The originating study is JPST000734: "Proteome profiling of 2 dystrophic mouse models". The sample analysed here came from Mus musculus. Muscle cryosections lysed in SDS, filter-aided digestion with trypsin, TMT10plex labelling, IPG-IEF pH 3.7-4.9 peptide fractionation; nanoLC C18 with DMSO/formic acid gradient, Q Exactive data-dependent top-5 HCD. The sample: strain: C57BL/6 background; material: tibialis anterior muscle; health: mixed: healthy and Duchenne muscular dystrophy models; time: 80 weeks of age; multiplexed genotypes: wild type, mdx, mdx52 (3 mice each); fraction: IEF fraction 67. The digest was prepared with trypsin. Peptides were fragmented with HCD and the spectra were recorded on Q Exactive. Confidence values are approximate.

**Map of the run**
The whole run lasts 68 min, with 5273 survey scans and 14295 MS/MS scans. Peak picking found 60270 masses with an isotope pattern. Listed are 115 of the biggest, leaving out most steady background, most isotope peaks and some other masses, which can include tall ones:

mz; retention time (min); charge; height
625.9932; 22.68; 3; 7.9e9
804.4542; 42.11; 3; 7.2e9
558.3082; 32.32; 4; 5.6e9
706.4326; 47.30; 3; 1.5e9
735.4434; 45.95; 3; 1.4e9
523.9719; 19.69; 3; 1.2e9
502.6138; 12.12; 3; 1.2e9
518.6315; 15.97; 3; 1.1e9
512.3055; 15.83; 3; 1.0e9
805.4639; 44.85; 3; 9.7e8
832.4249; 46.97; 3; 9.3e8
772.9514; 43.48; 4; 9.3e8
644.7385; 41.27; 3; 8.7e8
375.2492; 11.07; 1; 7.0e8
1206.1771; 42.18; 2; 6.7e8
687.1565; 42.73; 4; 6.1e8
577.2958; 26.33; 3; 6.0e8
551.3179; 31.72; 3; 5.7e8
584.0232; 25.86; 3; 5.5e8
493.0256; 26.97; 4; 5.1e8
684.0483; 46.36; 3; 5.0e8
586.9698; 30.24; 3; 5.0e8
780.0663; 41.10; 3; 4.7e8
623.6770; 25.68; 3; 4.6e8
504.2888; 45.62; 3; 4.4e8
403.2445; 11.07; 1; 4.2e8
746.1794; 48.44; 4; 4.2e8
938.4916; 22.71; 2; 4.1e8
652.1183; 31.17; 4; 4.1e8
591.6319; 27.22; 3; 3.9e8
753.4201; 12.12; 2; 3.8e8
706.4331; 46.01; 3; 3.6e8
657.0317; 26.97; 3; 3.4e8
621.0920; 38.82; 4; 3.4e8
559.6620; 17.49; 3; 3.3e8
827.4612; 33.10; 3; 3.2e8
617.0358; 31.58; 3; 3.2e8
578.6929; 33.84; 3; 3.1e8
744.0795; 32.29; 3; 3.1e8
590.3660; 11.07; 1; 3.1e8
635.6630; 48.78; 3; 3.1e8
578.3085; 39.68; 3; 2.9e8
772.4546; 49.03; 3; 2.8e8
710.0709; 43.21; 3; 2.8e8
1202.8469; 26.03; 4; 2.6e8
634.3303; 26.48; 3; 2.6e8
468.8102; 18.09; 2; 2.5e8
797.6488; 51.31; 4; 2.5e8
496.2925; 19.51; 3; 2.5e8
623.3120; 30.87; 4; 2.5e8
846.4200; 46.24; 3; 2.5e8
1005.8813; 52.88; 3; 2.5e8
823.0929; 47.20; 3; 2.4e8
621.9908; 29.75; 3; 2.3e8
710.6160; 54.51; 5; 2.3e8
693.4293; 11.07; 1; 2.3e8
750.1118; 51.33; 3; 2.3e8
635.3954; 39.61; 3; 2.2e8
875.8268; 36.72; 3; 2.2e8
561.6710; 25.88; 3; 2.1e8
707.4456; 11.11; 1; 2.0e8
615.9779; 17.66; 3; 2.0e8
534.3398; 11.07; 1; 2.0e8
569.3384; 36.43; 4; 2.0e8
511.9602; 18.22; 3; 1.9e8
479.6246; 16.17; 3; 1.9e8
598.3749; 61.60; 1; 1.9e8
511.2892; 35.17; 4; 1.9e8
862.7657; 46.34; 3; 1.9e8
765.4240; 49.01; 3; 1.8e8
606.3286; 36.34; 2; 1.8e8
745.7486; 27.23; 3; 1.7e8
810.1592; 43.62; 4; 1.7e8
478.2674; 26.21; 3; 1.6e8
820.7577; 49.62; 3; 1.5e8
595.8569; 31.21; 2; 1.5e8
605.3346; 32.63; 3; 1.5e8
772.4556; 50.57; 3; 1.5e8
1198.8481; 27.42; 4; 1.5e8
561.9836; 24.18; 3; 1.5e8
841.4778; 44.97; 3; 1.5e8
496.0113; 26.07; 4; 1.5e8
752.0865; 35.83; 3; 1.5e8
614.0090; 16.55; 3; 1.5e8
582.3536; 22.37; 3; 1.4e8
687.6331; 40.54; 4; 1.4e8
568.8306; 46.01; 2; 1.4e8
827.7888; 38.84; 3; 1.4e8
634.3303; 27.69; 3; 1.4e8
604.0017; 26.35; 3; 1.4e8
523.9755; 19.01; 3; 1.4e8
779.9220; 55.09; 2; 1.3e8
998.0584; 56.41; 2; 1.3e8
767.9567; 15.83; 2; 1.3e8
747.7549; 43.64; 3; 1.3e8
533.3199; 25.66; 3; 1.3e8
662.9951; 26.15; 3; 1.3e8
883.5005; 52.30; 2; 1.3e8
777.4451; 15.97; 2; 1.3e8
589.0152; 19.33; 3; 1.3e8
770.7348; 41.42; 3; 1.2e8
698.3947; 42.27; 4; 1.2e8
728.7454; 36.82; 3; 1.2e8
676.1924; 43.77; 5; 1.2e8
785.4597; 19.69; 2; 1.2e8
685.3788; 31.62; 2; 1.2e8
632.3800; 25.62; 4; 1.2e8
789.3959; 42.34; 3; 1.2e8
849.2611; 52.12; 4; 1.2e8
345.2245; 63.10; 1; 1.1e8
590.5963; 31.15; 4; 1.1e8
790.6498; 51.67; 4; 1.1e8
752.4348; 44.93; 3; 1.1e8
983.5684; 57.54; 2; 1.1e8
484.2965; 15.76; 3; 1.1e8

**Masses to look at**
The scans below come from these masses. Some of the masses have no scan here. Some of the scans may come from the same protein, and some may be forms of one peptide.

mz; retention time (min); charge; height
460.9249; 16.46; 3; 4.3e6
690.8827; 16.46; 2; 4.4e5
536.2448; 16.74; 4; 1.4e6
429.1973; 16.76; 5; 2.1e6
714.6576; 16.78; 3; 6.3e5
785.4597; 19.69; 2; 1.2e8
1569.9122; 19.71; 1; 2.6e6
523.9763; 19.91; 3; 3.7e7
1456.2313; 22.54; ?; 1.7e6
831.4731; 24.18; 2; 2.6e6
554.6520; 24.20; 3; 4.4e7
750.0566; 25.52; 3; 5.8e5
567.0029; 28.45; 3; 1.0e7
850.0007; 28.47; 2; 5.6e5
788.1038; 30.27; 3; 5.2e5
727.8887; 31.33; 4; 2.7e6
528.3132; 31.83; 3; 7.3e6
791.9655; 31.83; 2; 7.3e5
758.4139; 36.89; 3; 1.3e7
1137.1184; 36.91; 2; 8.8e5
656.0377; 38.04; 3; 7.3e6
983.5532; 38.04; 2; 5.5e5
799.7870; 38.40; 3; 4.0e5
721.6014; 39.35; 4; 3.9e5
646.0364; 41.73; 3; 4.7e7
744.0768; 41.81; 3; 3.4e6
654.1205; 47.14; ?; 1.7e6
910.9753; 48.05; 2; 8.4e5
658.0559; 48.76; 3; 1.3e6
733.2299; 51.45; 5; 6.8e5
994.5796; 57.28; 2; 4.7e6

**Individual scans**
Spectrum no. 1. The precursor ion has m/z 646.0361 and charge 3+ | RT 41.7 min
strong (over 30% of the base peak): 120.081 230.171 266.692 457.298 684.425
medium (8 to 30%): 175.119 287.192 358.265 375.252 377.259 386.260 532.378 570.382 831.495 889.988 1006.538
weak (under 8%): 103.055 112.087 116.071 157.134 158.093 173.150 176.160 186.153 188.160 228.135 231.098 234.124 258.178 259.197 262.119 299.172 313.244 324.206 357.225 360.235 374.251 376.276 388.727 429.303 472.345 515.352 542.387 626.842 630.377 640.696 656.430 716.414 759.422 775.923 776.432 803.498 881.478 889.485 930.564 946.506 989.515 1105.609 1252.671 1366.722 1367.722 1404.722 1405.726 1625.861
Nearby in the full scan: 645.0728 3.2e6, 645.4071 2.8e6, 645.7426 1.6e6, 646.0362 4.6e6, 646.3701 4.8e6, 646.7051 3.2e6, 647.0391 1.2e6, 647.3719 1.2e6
Match: [+229.1629]-GVAINFVTEEDK[+229.1629]R
Conf.: confident
Next best: n/a
Assignments: 175.12 [y1], 532.38 [y2], 266.69 [y2 2+], 324.21 [y3 2+], 388.73 [y4 2+], 1006.54 [y6], 1105.61 [y7], 1252.67 [y8], 626.84 [y8 2+], 1366.72 [y9], 775.92 [y11 2+], 287.19 [b1], 386.26 [b2], 457.30 [b3], 570.38 [b4], 684.43 [b5], 831.50 [b6], 930.56 [b7], 1404.72 [b11], 158.09 [y1-NH3], 515.35 [y2-NH3], 258.18 [y2-NH3 2+], 630.38 [y3-NH3], 759.42 [y4-NH3], 989.52 [y6-NH3], 259.20 [a1], 358.27 [a2], 429.30 [a3], 542.39 [a4], 656.43 [a5], 803.50 [a6], 228.14 [int(IN)], 231.10 [int(TE)], 234.12 [int(NF-CO)], 262.12 [int(NF)], 299.17 [int(AIN)], 112.09 [immonium R-NH3], 120.08 [immonium F], 230.17 [cleaved tag], 776.43 [y11 2+ iso1], 1367.72 [y9 iso1], 1405.73 [b11 iso1]

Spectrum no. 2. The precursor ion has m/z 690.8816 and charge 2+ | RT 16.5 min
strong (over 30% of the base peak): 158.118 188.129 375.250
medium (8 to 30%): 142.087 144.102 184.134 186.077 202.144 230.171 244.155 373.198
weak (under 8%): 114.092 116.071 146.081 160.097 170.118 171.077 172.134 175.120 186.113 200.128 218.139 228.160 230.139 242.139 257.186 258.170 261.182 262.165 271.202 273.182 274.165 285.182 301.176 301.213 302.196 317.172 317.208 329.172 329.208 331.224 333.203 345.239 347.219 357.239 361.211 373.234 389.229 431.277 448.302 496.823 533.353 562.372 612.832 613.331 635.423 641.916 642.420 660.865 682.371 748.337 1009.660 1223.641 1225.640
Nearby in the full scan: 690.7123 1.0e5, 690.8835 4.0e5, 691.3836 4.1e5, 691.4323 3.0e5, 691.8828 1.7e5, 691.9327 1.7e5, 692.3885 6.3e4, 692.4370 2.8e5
Match: [+229.1629]-MEEETK[+229.1629]R
Conf.: fairly confident
Next best: n/a
Assignments: 175.12 [y1], 361.21 [b1], 748.34 [b4], 682.37 [p-NH3 2+], 230.17 [cleaved tag]

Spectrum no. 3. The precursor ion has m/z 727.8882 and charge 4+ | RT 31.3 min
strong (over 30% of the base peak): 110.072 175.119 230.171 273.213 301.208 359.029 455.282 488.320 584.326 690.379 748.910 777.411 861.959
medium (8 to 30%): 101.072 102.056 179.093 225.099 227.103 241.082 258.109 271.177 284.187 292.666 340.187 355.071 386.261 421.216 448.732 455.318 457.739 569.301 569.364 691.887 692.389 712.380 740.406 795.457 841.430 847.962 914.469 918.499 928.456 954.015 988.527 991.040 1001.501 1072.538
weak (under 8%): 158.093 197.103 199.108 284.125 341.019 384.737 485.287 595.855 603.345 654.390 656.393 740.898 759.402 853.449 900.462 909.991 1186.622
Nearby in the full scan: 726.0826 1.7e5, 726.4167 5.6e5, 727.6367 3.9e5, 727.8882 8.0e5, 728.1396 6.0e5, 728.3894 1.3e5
Match: [+229.1629]-APGEQESPK[+229.1629]NPEIASHSSDSLLR as its M+1 isotope
Conf.: confident
Next best: n/a
Assignments: 175.12 [y1], 488.32 [y4], 603.35 [y5], 690.38 [y6], 777.41 [y7], 914.47 [y8], 457.74 [y8 2+], 1001.50 [y9], 1072.54 [y10], 301.21 [b1], 455.28 [b3], 584.33 [b4], 712.38 [b5], 841.43 [b6], 928.46 [b7], 691.89 [b9 2+], 748.91 [b10 2+], 861.96 [b12 2+], 918.50 [b13 2+], 954.02 [b14 2+], 158.09 [y1-NH3], 271.18 [y2-NH3], 759.40 [y7-H2O], 448.73 [y8-H2O 2+], 853.45 [b12-NH3 2+], 909.99 [b13-NH3 2+], 988.53 [b15-H2O 2+], 273.21 [a1], 900.46 [a7], 197.10 [int(SH-CO)], 199.11 [int(PE-CO)], 225.10 [int(SH)], 227.10 [int(PE)], 258.11 [int(EQ)], 284.13 [int(PGE)], 340.19 [int(PEI)], 455.32 [int(PK[+229.1629])], 569.36 [int(PK[+229.1629]N)], 656.39 [int(SPK[+229.1629]N)], 795.46 [int(PK[+229.1629]NPE)], 101.07 [immonium Q], 102.06 [immonium E], 110.07 [immonium H], 230.17 [cleaved tag], 692.39 [b9 2+ iso1]

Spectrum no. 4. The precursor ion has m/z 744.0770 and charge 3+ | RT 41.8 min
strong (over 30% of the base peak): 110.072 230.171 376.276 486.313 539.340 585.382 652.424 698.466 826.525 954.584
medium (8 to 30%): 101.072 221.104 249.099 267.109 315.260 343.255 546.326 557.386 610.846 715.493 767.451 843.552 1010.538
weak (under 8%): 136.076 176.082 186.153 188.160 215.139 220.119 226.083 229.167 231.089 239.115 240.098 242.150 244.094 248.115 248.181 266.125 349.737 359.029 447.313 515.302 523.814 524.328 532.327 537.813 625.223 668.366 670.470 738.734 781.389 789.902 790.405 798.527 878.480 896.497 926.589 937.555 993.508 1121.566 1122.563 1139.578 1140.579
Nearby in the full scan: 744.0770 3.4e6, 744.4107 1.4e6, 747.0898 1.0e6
Match: [+229.1629]-IE[+14.0157]VLQQHENEDIYK[+229.1629]
Conf.: fairly confident
Next best: n/a
Assignments: 376.28 [y1], 539.34 [y2], 652.42 [y3], 767.45 [y4], 896.50 [y5], 1010.54 [y6], 1139.58 [y7], 343.26 [b1], 486.31 [b2], 585.38 [b3], 698.47 [b4], 826.53 [b5], 954.58 [b6], 546.33 [b7 2+], 610.85 [b8 2+], 789.90 [b11 2+], 878.48 [y5-H2O], 993.51 [y6-NH3], 1121.57 [y7-H2O], 1122.56 [y7-NH3], 937.56 [b6-NH3], 537.81 [b7-NH3 2+], 781.39 [b11-NH3 2+], 315.26 [a1], 557.39 [a3], 670.47 [a4], 798.53 [a5], 926.59 [a6], 226.08 [int(EN-H2O)], 239.12 [int(HE-CO)], 242.15 [int(LQ)], 244.09 [int(EN)], 249.10 [int(HE-H2O)], 266.13 [int(QH)], 267.11 [int(HE)], 101.07 [immonium Q], 110.07 [immonium H], 136.08 [immonium Y], 230.17 [cleaved tag], 790.41 [b11 2+ iso1], 1140.58 [y7 iso1]

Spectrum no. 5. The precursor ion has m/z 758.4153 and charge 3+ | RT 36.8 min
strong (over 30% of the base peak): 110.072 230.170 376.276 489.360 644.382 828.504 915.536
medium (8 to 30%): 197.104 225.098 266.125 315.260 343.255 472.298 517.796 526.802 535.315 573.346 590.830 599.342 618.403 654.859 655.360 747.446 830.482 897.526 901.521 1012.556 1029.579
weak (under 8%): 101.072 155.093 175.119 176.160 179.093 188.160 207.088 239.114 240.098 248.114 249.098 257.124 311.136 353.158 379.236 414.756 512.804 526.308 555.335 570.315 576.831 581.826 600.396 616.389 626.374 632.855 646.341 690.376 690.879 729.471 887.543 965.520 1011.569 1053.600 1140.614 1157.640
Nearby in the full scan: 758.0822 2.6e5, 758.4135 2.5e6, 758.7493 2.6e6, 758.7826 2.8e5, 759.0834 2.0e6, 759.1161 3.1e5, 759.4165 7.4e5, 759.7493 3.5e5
Match: [+229.1629]-LETAIASHQQAM[+15.9949]EELK[+229.1629]
Conf.: confident
Next best: n/a
Assignments: 376.28 [y1], 489.36 [y2], 618.40 [y3], 747.45 [y4], 965.52 [y6], 343.26 [b1], 472.30 [b2], 573.35 [b3], 644.38 [b4], 828.50 [b6], 915.54 [b7], 526.80 [b8 2+], 590.83 [b9 2+], 654.86 [b10 2+], 690.38 [b11 2+], 600.40 [y3-H2O], 830.48 [y5-CH4SO], 901.52 [y6-CH4SO], 1029.58 [y7-CH4SO], 1157.64 [y8-CH4SO], 555.34 [b3-H2O], 626.37 [b4-H2O], 897.53 [b7-H2O], 517.80 [b8-H2O 2+], 581.83 [b9-H2O 2+], 646.34 [b10-NH3 2+], 315.26 [a1], 616.39 [a4], 887.54 [a7], 197.10 [int(SH-CO)], 207.09 [int(SH-H2O)], 225.10 [int(SH)], 257.12 [int(QQ)], 266.13 [int(HQ)], 353.16 [int(SHQ)], 101.07 [immonium Q], 110.07 [immonium H], 230.17 [cleaved tag], 655.36 [b10 2+ iso1], 690.88 [b11 2+ iso1]

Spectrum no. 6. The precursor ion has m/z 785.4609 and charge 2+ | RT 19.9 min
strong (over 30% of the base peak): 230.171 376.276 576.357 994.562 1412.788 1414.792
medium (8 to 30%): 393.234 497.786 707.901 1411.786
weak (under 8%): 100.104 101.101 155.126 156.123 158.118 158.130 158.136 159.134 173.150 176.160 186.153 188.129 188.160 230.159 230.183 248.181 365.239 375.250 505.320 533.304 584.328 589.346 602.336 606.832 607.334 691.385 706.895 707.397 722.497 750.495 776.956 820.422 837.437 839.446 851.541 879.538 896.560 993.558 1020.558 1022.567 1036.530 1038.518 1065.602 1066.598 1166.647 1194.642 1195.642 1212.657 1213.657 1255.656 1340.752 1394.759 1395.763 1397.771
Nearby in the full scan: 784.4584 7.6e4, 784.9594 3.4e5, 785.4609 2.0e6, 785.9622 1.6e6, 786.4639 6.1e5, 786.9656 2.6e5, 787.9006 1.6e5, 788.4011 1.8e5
Match: [+229.1629]-YK[+229.1629]EDAEK[+229.1629]
Conf.: confident
Next best: n/a
Assignments: 376.28 [y1], 505.32 [y2], 576.36 [y3], 691.39 [y4], 820.42 [y5], 589.35 [y6 2+], 393.23 [b1], 750.50 [b2], 879.54 [b3], 994.56 [b4], 497.79 [b4 2+], 1065.60 [b5], 533.30 [b5 2+], 1194.64 [b6], 365.24 [a1], 722.50 [a2], 851.54 [a3], 1166.65 [a6], 584.33 [int(K[+229.1629]ED-H2O)], 602.34 [int(K[+229.1629]ED)], 230.17 [cleaved tag], 1195.64 [b6 iso1]

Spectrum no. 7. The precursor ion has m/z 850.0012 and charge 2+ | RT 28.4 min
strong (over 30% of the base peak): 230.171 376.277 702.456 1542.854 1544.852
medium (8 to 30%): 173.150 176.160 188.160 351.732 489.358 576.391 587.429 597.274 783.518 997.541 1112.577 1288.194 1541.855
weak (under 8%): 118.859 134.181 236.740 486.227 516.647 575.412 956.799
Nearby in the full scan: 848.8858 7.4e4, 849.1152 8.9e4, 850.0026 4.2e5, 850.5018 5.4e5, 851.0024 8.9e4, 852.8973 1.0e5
Match: [+229.1629]-K[+229.1629]DYEESIK[+229.1629]
Conf.: confident
Next best: n/a
Assignments: 376.28 [y1], 489.36 [y2], 576.39 [y3], 997.54 [y6], 1112.58 [y7], 587.43 [b1], 702.46 [b2], 230.17 [cleaved tag]

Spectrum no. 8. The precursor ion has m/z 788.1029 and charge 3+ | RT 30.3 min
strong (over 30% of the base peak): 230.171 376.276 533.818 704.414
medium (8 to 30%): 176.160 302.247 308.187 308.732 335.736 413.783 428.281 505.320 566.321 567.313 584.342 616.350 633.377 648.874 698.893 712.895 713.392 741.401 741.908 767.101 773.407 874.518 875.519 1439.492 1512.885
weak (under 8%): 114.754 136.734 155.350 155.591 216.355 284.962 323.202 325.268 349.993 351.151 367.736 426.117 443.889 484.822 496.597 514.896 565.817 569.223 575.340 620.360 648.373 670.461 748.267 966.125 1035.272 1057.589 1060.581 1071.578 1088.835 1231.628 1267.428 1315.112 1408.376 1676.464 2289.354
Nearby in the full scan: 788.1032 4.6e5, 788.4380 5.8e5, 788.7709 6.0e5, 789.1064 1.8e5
Match: [+229.1629]-M[+15.9949]K[+229.1629]PSPDTAGEGLAQEK[+229.1629]
Conf.: confident
Next best: n/a
Assignments: 376.28 [y1], 505.32 [y2], 633.38 [y3], 704.41 [y4], 874.52 [y6], 1060.58 [y8], 566.32 [y9 2+], 367.74 [b2 2+], 565.82 [b6 2+], 616.35 [b7 2+], 773.41 [b11 2+], 308.19 [y3-H2O 2+], 670.46 [b2-CH4SO], 230.17 [cleaved tag], 875.52 [y6 iso1]

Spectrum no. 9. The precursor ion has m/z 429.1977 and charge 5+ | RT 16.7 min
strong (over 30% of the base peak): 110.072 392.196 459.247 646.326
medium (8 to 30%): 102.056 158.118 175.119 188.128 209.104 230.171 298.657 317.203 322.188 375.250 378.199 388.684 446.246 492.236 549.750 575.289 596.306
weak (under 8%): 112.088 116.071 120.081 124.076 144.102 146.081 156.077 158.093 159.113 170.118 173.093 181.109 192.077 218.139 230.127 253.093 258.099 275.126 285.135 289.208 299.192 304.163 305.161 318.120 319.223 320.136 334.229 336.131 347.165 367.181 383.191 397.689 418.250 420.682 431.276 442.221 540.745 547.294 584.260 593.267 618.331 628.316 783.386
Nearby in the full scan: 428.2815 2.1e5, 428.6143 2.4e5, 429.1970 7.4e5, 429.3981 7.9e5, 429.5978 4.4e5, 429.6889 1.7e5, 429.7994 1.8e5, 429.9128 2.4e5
Match: [+229.1629]-SEEAHAEDSVM[+15.9949]DHHFR
Conf.: confident
Next best: n/a
Assignments: 175.12 [y1], 322.19 [y2], 459.25 [y3], 230.13 [y3 2+], 596.31 [y4], 298.66 [y4 2+], 317.20 [b1], 446.25 [b2], 575.29 [b3], 646.33 [b4], 783.39 [b5], 392.20 [b5 2+], 492.24 [b7 2+], 549.75 [b8 2+], 593.27 [b9 2+], 158.09 [y1-NH3], 305.16 [y2-NH3], 442.22 [y3-NH3], 347.17 [y5-H2O 2+], 420.68 [y6-H2O 2+], 628.32 [b4-H2O], 383.19 [b5-H2O 2+], 540.75 [b8-H2O 2+], 584.26 [b9-H2O 2+], 289.21 [a1], 418.25 [a2], 547.29 [a3], 618.33 [a4], 181.11 [int(AH-CO)], 209.10 [int(AH)], 253.09 [int(DH)], 275.13 [int(HH)], 285.14 [int(HF)], 102.06 [immonium E], 110.07 [immonium H], 112.09 [immonium R-NH3], 120.08 [immonium F], 230.17 [cleaved tag]

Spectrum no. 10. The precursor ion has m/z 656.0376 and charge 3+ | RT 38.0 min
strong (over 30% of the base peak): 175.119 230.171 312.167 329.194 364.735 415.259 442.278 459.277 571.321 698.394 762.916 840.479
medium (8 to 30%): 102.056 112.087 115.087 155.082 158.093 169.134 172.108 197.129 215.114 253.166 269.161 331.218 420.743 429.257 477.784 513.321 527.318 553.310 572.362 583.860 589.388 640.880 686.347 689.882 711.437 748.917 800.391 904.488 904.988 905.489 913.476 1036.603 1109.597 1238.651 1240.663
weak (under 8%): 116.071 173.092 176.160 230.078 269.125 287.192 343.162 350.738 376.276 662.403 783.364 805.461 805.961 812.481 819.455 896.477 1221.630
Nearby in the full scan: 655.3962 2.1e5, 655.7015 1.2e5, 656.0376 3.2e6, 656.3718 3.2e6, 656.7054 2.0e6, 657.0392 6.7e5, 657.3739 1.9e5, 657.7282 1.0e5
Match: [+229.1629]-TQLREPVLNDELPGR
Conf.: confident
Next best: n/a
Assignments: 175.12 [y1], 329.19 [y3], 442.28 [y4], 571.32 [y5], 686.35 [y6], 800.39 [y7], 913.48 [y8], 1109.60 [y10], 1238.65 [y11], 331.22 [b1], 459.28 [b2], 572.36 [b3], 364.74 [b4 2+], 429.26 [b5 2+], 477.78 [b6 2+], 527.32 [b7 2+], 583.86 [b8 2+], 640.88 [b9 2+], 698.39 [b10 2+], 762.92 [b11 2+], 819.46 [b12 2+], 158.09 [y1-NH3], 215.11 [y2-NH3], 312.17 [y3-NH3], 553.31 [y5-H2O], 783.36 [y7-NH3], 711.44 [b4-NH3], 840.48 [b5-NH3], 420.74 [b5-NH3 2+], 1036.60 [b7-NH3], 689.88 [b10-NH3 2+], 155.08 [int(PG)], 169.13 [int(PV-CO)], 197.13 [int(PV)], 230.08 [int(ND)], 343.16 [int(LND)], 102.06 [immonium E], 112.09 [immonium R-NH3], 230.17 [cleaved tag]

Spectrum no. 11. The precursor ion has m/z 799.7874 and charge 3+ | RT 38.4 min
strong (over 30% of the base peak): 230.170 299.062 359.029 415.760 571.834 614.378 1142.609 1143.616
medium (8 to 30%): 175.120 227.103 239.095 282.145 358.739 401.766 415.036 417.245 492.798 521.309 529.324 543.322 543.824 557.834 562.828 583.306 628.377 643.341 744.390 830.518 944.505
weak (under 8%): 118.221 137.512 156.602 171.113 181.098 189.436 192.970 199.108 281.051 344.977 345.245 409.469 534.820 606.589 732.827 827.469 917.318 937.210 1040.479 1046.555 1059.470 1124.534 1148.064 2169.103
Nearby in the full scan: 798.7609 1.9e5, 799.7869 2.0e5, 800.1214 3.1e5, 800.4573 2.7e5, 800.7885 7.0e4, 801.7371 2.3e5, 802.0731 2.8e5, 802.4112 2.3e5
Match: [+229.1629]-K[+229.1629]ENPGTGIPTTVTPEIER
Conf.: confident
Next best: n/a
Assignments: 175.12 [y1], 417.25 [y3], 643.34 [y5], 744.39 [y6], 944.51 [y8], 1142.61 [y10], 358.74 [b2 2+], 830.52 [b3], 415.76 [b3 2+], 492.80 [b5 2+], 543.32 [b6 2+], 571.83 [b7 2+], 628.38 [b8 2+], 562.83 [b7-H2O 2+], 171.11 [int(GI)], 181.10 [int(PT-H2O)], 199.11 [int(PT)], 227.10 [int(PE)], 230.17 [cleaved tag], 543.82 [b6 2+ iso1], 1143.62 [y10 iso1]

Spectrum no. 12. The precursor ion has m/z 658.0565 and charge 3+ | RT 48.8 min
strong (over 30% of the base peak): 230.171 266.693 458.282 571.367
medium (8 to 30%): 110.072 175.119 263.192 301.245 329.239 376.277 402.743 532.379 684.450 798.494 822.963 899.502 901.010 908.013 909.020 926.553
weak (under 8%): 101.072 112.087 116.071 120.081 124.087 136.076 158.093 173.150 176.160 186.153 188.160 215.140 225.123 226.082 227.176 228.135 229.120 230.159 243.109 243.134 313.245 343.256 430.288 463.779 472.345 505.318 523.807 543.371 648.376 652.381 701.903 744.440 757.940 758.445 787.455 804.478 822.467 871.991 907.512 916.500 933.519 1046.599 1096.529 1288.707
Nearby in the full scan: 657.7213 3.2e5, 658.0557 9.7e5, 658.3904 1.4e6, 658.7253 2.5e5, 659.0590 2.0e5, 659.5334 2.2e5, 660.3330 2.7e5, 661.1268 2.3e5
Match: [+229.1629]-VELLNQLEE[+14.0157]EK[+229.1629]R
Conf.: tentative
Next best: [+229.1629]-VELLNQLEEE[+14.0157]K[+229.1629]R (tentative)
Assignments, assuming the first: 175.12 [y1], 532.38 [y2], 266.69 [y2 2+], 804.48 [y4], 402.74 [y4 2+], 933.52 [y5], 1046.60 [y6], 523.81 [y6 2+], 1288.71 [y8], 757.94 [y10 2+], 822.47 [y11 2+], 329.24 [b1], 458.28 [b2], 571.37 [b3], 684.45 [b4], 798.49 [b5], 926.55 [b6], 158.09 [y1-NH3], 787.46 [y4-NH3], 916.50 [y5-NH3], 301.25 [a1], 430.29 [a2], 543.37 [a3], 652.38 [p-NH3 3+], 215.14 [int(EL-CO)], 225.12 [int(EL-H2O)], 227.18 [int(LL)], 228.14 [int(LN)], 243.11 [int(NQ)], 243.13 [int(EL)], 101.07 [immonium Q], 112.09 [immonium R-NH3], 230.17 [cleaved tag], 758.45 [y10 2+ iso1], 822.96 [y11 2+ iso1]

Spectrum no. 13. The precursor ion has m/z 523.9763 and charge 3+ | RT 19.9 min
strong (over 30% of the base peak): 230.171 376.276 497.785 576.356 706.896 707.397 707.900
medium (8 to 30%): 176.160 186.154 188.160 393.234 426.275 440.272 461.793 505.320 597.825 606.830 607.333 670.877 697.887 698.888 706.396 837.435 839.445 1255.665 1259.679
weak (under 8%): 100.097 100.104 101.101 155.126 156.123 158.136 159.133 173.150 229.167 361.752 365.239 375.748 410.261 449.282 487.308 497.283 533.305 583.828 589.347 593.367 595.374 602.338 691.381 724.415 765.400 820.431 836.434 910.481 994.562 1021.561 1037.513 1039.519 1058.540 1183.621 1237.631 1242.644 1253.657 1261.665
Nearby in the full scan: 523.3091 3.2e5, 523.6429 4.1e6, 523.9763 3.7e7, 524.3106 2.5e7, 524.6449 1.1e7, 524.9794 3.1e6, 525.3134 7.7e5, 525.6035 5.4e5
The same neutral mass as scan 6, in a different charge state and at about the same time. Shared peaks include scan 6's b4 2+, b5 2+, y1, y2, y3, y4, y5 and y6 2+.
Match: [+229.1629]-YK[+229.1629]EDAEK[+229.1629]
Conf.: confident
Next best: n/a
Assignments: 376.28 [y1], 505.32 [y2], 576.36 [y3], 691.38 [y4], 820.43 [y5], 589.35 [y6 2+], 393.23 [b1], 375.75 [b2 2+], 440.27 [b3 2+], 994.56 [b4], 497.79 [b4 2+], 533.31 [b5 2+], 597.83 [b6 2+], 487.31 [y2-H2O], 365.24 [a1], 602.34 [int(K[+229.1629]ED)], 230.17 [cleaved tag]

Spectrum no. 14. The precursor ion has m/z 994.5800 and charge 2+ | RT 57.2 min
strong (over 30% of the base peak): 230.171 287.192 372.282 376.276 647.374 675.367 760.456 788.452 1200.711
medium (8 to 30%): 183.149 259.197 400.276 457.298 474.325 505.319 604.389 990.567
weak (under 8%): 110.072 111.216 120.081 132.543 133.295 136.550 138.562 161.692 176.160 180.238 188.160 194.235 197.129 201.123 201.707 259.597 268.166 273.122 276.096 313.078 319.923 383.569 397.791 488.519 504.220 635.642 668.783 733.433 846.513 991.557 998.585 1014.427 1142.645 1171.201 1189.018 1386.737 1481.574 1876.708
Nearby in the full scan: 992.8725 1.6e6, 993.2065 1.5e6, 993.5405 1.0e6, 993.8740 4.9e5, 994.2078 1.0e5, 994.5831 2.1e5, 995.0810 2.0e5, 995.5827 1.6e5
Match: [+229.1629]-GIGW[+31.9898]IPIGSLEVEK[+229.1629]
Conf.: fairly confident
Next best: n/a
Assignments: 376.28 [y1], 505.32 [y2], 604.39 [y3], 733.43 [y4], 846.51 [y5], 990.57 [y7], 1200.71 [y9], 287.19 [b1], 400.28 [b2], 457.30 [b3], 675.37 [b4], 788.45 [b5], 998.59 [b7], 1142.65 [b9], 259.20 [a1], 372.28 [a2], 647.37 [a4], 760.46 [a5], 201.12 [int(SL)], 268.17 [int(PIG)], 276.10 [int(GW[+31.9898])], 230.17 [cleaved tag]

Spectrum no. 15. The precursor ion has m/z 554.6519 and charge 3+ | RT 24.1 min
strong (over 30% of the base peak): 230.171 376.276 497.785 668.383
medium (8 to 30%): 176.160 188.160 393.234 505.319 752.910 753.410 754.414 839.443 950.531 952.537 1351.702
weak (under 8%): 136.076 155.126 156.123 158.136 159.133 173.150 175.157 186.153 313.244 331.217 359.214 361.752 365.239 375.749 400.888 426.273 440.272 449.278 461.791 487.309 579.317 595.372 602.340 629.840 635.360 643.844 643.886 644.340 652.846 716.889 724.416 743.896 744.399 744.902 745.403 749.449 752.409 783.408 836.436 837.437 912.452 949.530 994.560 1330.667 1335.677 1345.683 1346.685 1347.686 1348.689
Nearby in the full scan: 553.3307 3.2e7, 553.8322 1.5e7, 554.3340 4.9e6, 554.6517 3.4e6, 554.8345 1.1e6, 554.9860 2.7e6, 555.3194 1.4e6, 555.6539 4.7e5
Match: [+229.1629]-YK[+229.1629]EDYEK[+229.1629]
Conf.: confident
Next best: n/a
Assignments: 376.28 [y1], 505.32 [y2], 668.38 [y3], 783.41 [y4], 912.45 [y5], 635.36 [y6 2+], 393.23 [b1], 375.75 [b2 2+], 440.27 [b3 2+], 994.56 [b4], 497.79 [b4 2+], 579.32 [b5 2+], 643.84 [b6 2+], 487.31 [y2-H2O], 365.24 [a1], 602.34 [int(K[+229.1629]ED)], 136.08 [immonium Y], 230.17 [cleaved tag]

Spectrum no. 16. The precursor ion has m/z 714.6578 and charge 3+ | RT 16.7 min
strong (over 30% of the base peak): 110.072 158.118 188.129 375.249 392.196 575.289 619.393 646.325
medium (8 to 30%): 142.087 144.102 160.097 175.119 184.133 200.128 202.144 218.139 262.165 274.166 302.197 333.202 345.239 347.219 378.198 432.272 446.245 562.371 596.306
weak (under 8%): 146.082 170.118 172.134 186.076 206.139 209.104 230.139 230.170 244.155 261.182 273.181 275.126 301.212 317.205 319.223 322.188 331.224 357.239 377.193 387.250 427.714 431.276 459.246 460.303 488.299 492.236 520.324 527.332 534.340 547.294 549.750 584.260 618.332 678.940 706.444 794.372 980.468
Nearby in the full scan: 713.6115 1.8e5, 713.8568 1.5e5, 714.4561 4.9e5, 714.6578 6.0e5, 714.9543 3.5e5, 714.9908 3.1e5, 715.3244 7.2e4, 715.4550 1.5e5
The same neutral mass as scan 9, at another charge and at about the same time. Shared peaks include scan 9's b4, b5 2+, b7 2+, b8 2+, y1, y2, y3 and y4.
Match: [+229.1629]-SEEAHAEDSVM[+15.9949]DHHFR
Conf.: confident
Next best: n/a
Assignments: 175.12 [y1], 322.19 [y2], 459.25 [y3], 596.31 [y4], 317.21 [b1], 446.25 [b2], 575.29 [b3], 646.33 [b4], 392.20 [b5 2+], 427.71 [b6 2+], 492.24 [b7 2+], 549.75 [b8 2+], 794.37 [y6-CH4SO], 980.47 [y8-CH4SO], 584.26 [b9-H2O 2+], 547.29 [a3], 618.33 [a4], 110.07 [immonium H], 230.17 [cleaved tag]

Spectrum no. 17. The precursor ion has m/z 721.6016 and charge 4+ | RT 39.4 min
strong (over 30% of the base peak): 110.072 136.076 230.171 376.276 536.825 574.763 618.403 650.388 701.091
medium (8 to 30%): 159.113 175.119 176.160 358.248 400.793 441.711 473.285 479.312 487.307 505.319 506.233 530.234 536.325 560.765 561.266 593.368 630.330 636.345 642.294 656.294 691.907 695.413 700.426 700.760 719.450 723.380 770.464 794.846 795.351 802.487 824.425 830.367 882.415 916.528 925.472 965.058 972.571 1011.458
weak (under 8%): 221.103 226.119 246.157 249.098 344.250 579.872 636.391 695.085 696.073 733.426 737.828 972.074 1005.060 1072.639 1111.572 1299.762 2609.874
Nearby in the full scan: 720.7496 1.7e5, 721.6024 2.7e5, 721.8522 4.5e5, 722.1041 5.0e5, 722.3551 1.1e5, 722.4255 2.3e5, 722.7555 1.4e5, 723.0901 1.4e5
Match: [+229.1629]-AEAEHDEHYYNAISVTTSYNLAR
Conf.: confident
Next best: n/a
Assignments: 175.12 [y1], 246.16 [y2], 473.29 [y4], 636.35 [y5], 723.38 [y6], 824.43 [y7], 925.47 [y8], 1111.57 [y10], 630.33 [b4], 882.42 [b6], 441.71 [b6 2+], 1011.46 [b7], 506.23 [b7 2+], 574.76 [b8 2+], 656.29 [b9 2+], 737.83 [b10 2+], 794.85 [b11 2+], 530.23 [b11 3+], 830.37 [b12 2+], 110.07 [immonium H], 136.08 [immonium Y], 230.17 [cleaved tag], 795.35 [b11 2+ iso1]

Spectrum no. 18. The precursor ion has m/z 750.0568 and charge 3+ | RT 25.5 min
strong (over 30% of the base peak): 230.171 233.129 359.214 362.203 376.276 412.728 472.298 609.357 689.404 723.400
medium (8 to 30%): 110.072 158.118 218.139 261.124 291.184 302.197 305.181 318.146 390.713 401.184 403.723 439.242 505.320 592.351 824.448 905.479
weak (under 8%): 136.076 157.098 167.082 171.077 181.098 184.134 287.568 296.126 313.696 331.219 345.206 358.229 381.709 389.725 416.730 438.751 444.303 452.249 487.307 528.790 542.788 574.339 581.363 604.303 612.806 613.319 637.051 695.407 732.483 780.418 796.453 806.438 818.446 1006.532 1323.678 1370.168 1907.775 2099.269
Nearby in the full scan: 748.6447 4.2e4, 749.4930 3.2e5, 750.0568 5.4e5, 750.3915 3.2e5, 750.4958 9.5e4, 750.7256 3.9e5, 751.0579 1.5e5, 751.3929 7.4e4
Match: [+229.1629]-ELHNTPYGTTSEPSEK[+229.1629]
Conf.: confident
Next best: n/a
Assignments: 376.28 [y1], 505.32 [y2], 592.35 [y3], 689.40 [y4], 345.21 [y4 2+], 818.45 [y5], 905.48 [y6], 1006.53 [y7], 359.21 [b1], 472.30 [b2], 609.36 [b3], 305.18 [b3 2+], 723.40 [b4], 362.20 [b4 2+], 824.45 [b5], 412.73 [b5 2+], 542.79 [b7 2+], 487.31 [y2-H2O], 574.34 [y3-H2O], 806.44 [b5-H2O], 403.72 [b5-H2O 2+], 452.25 [b6-H2O 2+], 331.22 [a1], 444.30 [a2], 581.36 [a3], 695.41 [a4], 796.45 [a5], 233.13 [int(PY-CO)], 261.12 [int(PY)], 318.15 [int(PYG)], 110.07 [immonium H], 136.08 [immonium Y], 230.17 [cleaved tag]

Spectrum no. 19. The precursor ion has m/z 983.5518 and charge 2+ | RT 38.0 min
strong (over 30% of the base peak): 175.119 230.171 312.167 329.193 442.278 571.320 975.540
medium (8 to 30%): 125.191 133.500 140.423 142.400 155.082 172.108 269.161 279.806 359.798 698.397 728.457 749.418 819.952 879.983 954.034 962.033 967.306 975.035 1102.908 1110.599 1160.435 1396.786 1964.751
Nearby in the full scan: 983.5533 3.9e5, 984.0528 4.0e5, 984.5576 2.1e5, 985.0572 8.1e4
The same neutral mass as scan 10, at another charge and at about the same time. Shared peaks include scan 10's b10 2+, y1, y3, y4 and y5.
Match: [+229.1629]-TQLREPVLNDELPGR
Conf.: fairly confident
Next best: n/a
Assignments: 175.12 [y1], 329.19 [y3], 442.28 [y4], 571.32 [y5], 728.46 [b4], 698.40 [b10 2+], 312.17 [y3-NH3], 975.04 [p-NH3 2+], 155.08 [int(PG)], 230.17 [cleaved tag]

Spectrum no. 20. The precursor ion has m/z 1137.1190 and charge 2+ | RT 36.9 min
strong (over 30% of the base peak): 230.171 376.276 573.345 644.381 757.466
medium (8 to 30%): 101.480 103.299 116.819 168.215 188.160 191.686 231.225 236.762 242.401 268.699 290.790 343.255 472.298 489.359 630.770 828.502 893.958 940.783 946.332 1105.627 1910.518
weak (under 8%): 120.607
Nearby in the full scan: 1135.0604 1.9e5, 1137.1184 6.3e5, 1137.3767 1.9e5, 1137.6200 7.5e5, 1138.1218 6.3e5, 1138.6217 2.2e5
The same neutral mass as scan 5, at another charge and at about the same time. The peaks in common include that scan's b1, b2, b3, b4, b6, y1 and y2.
Match: [+229.1629]-LETAIASHQQAM[+15.9949]EELK[+229.1629]
Conf.: confident
Next best: n/a
Assignments: 376.28 [y1], 489.36 [y2], 343.26 [b1], 472.30 [b2], 573.35 [b3], 644.38 [b4], 757.47 [b5], 828.50 [b6], 230.17 [cleaved tag]

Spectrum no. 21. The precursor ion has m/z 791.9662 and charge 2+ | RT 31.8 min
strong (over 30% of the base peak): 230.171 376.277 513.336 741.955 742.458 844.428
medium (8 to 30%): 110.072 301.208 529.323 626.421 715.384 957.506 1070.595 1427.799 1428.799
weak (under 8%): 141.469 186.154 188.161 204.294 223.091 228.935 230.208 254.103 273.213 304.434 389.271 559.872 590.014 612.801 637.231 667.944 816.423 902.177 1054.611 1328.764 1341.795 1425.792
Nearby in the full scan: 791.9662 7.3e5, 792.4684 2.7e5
Match: [+229.1629]-AK[+100.0160]GEEILHK[+229.1629]
Conf.: fairly confident
Next best: n/a
Assignments: 376.28 [y1], 513.34 [y2], 626.42 [y3], 1054.61 [y7], 301.21 [b1], 529.32 [b2], 715.38 [b4], 844.43 [b5], 957.51 [b6], 1070.60 [b7], 273.21 [a1], 110.07 [immonium H], 230.17 [cleaved tag]

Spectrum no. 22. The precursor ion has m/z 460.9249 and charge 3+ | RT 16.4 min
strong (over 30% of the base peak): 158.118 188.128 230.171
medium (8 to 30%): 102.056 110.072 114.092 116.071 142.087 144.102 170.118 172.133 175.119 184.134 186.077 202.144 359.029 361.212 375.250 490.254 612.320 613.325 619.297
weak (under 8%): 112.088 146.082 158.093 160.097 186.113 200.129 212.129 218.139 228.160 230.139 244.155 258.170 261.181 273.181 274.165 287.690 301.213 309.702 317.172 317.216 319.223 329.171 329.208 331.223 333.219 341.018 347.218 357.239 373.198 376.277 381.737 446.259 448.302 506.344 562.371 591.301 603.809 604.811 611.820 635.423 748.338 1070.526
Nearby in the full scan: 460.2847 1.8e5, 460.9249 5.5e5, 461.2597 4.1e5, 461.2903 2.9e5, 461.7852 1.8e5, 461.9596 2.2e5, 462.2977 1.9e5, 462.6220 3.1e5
Same neutral mass as scan 2, in a different charge state and at about the same time. Shared peaks include that scan's b1, b4 and y1.
Match: [+229.1629]-MEEETK[+229.1629]R
Conf.: fairly confident
Next best: n/a
Assignments: 175.12 [y1], 317.22 [y3 2+], 381.74 [y4 2+], 446.26 [y5 2+], 361.21 [b1], 490.25 [b2], 619.30 [b3], 748.34 [b4], 158.09 [y1-NH3], 333.22 [a1], 591.30 [a3], 102.06 [immonium E], 112.09 [immonium R-NH3], 230.17 [cleaved tag]

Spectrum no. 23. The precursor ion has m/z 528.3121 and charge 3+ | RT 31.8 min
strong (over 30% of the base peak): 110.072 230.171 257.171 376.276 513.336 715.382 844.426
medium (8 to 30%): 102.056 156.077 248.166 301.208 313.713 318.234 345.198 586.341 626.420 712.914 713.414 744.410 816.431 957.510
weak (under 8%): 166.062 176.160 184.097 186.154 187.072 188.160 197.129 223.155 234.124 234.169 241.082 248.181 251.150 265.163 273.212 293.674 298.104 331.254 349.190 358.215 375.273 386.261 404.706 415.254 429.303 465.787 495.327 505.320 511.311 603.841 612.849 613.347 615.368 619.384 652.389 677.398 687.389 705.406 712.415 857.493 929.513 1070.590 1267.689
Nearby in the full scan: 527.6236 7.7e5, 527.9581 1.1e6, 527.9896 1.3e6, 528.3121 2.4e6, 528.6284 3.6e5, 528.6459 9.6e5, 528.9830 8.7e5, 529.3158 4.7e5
Same neutral mass as scan 21, at another charge and at about the same time. The peaks in common include scan 21's b1, b4, b5, b6, b7, y1, y2 and y3.
Match: [+229.1629]-AK[+100.0160]GEEILHK[+229.1629]
Conf.: fairly confident
Next best: n/a
Assignments: 376.28 [y1], 513.34 [y2], 257.17 [y2 2+], 626.42 [y3], 313.71 [y3 2+], 301.21 [b1], 265.16 [b2 2+], 586.34 [b3], 293.67 [b3 2+], 715.38 [b4], 844.43 [b5], 957.51 [b6], 1070.59 [b7], 495.33 [y2-H2O], 511.31 [b2-H2O], 349.19 [b4-H2O 2+], 273.21 [a1], 687.39 [a4], 816.43 [a5], 929.51 [a6], 187.07 [int(GE)], 223.16 [int(LH-CO)], 251.15 [int(LH)], 102.06 [immonium E], 110.07 [immonium H], 230.17 [cleaved tag]

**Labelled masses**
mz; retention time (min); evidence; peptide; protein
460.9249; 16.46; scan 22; [+229.1629]-MEEETK[+229.1629]R; Pitpna
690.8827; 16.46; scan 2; [+229.1629]-MEEETK[+229.1629]R; Pitpna
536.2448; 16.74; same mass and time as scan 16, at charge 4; [+229.1629]-SEEAHAEDSVM[+15.9949]DHHFR; Serbp1
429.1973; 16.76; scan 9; [+229.1629]-SEEAHAEDSVM[+15.9949]DHHFR; Serbp1
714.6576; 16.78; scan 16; [+229.1629]-SEEAHAEDSVM[+15.9949]DHHFR; Serbp1
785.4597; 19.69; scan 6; [+229.1629]-YK[+229.1629]EDAEK[+229.1629]; Neb
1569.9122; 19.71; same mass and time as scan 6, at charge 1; [+229.1629]-YK[+229.1629]EDAEK[+229.1629]; Neb
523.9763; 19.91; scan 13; [+229.1629]-YK[+229.1629]EDAEK[+229.1629]; Neb
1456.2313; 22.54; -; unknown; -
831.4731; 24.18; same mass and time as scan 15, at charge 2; [+229.1629]-YK[+229.1629]EDYEK[+229.1629]; Neb
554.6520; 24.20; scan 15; [+229.1629]-YK[+229.1629]EDYEK[+229.1629]; Neb
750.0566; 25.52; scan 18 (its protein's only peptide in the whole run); [+229.1629]-ELHNTPYGTTSEPSEK[+229.1629]; Kctd5 (rests on one peptide)
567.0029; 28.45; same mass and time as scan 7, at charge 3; [+229.1629]-K[+229.1629]DYEESIK[+229.1629]; Neb
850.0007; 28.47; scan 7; [+229.1629]-K[+229.1629]DYEESIK[+229.1629]; Neb
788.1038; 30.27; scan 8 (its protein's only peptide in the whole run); [+229.1629]-M[+15.9949]K[+229.1629]PSPDTAGEGLAQEK[+229.1629]; CEFIP (rests on one peptide)
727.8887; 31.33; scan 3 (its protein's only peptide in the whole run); [+229.1629]-APGEQESPK[+229.1629]NPEIASHSSDSLLR as its M+1 isotope; CEFIP (rests on one peptide)
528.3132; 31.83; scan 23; [+229.1629]-AK[+100.0160]GEEILHK[+229.1629]; Neb
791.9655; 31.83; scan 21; [+229.1629]-AK[+100.0160]GEEILHK[+229.1629]; Neb
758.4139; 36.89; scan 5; [+229.1629]-LETAIASHQQAM[+15.9949]EELK[+229.1629]; Clip1
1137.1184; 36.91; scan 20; [+229.1629]-LETAIASHQQAM[+15.9949]EELK[+229.1629]; Clip1
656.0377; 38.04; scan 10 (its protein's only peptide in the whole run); [+229.1629]-TQLREPVLNDELPGR; Fmo1 (rests on one peptide)
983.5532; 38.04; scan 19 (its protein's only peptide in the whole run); [+229.1629]-TQLREPVLNDELPGR; Fmo1 (rests on one peptide)
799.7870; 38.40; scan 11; [+229.1629]-K[+229.1629]ENPGTGIPTTVTPEIER; Neb
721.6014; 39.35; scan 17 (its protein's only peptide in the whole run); [+229.1629]-AEAEHDEHYYNAISVTTSYNLAR; Ctr9 (rests on one peptide)
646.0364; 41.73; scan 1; [+229.1629]-GVAINFVTEEDK[+229.1629]R; Eif4a2
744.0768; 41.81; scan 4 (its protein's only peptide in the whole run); [+229.1629]-IE[+14.0157]VLQQHENEDIYK[+229.1629]; Kpna3 (rests on one peptide)
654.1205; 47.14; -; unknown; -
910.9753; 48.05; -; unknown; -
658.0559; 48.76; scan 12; [+229.1629]-VELLNQLEE[+14.0157]EK[+229.1629]R (site uncertain); Clip1
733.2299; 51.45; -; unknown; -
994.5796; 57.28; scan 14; [+229.1629]-GIGW[+31.9898]IPIGSLEVEK[+229.1629]; Neb

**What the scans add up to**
- Scans 3 and 8: 2 peptides of Cardiac-enriched FHL2-interacting protein (CEFIP, D3Z1D3). These scans cover residues 215-237 and 967-982 of its 1412 residues.
- Scans 5, 12 and 20: 2 peptides of CAP-Gly domain-containing linker protein 1 (Clip1, Q922J3). These scans cover residues 424-435 and 580-595 of its 1391 residues.
- Scans 6, 7, 11, 13, 14, 15, 21 and 23: 6 peptides of Nebulin (Neb, A0A571BF58). These scans cover residues 272-278, 1014-1022, 1441-1454, 6698-6705, 6843-6849 and 6976-6993 of its 7523 residues.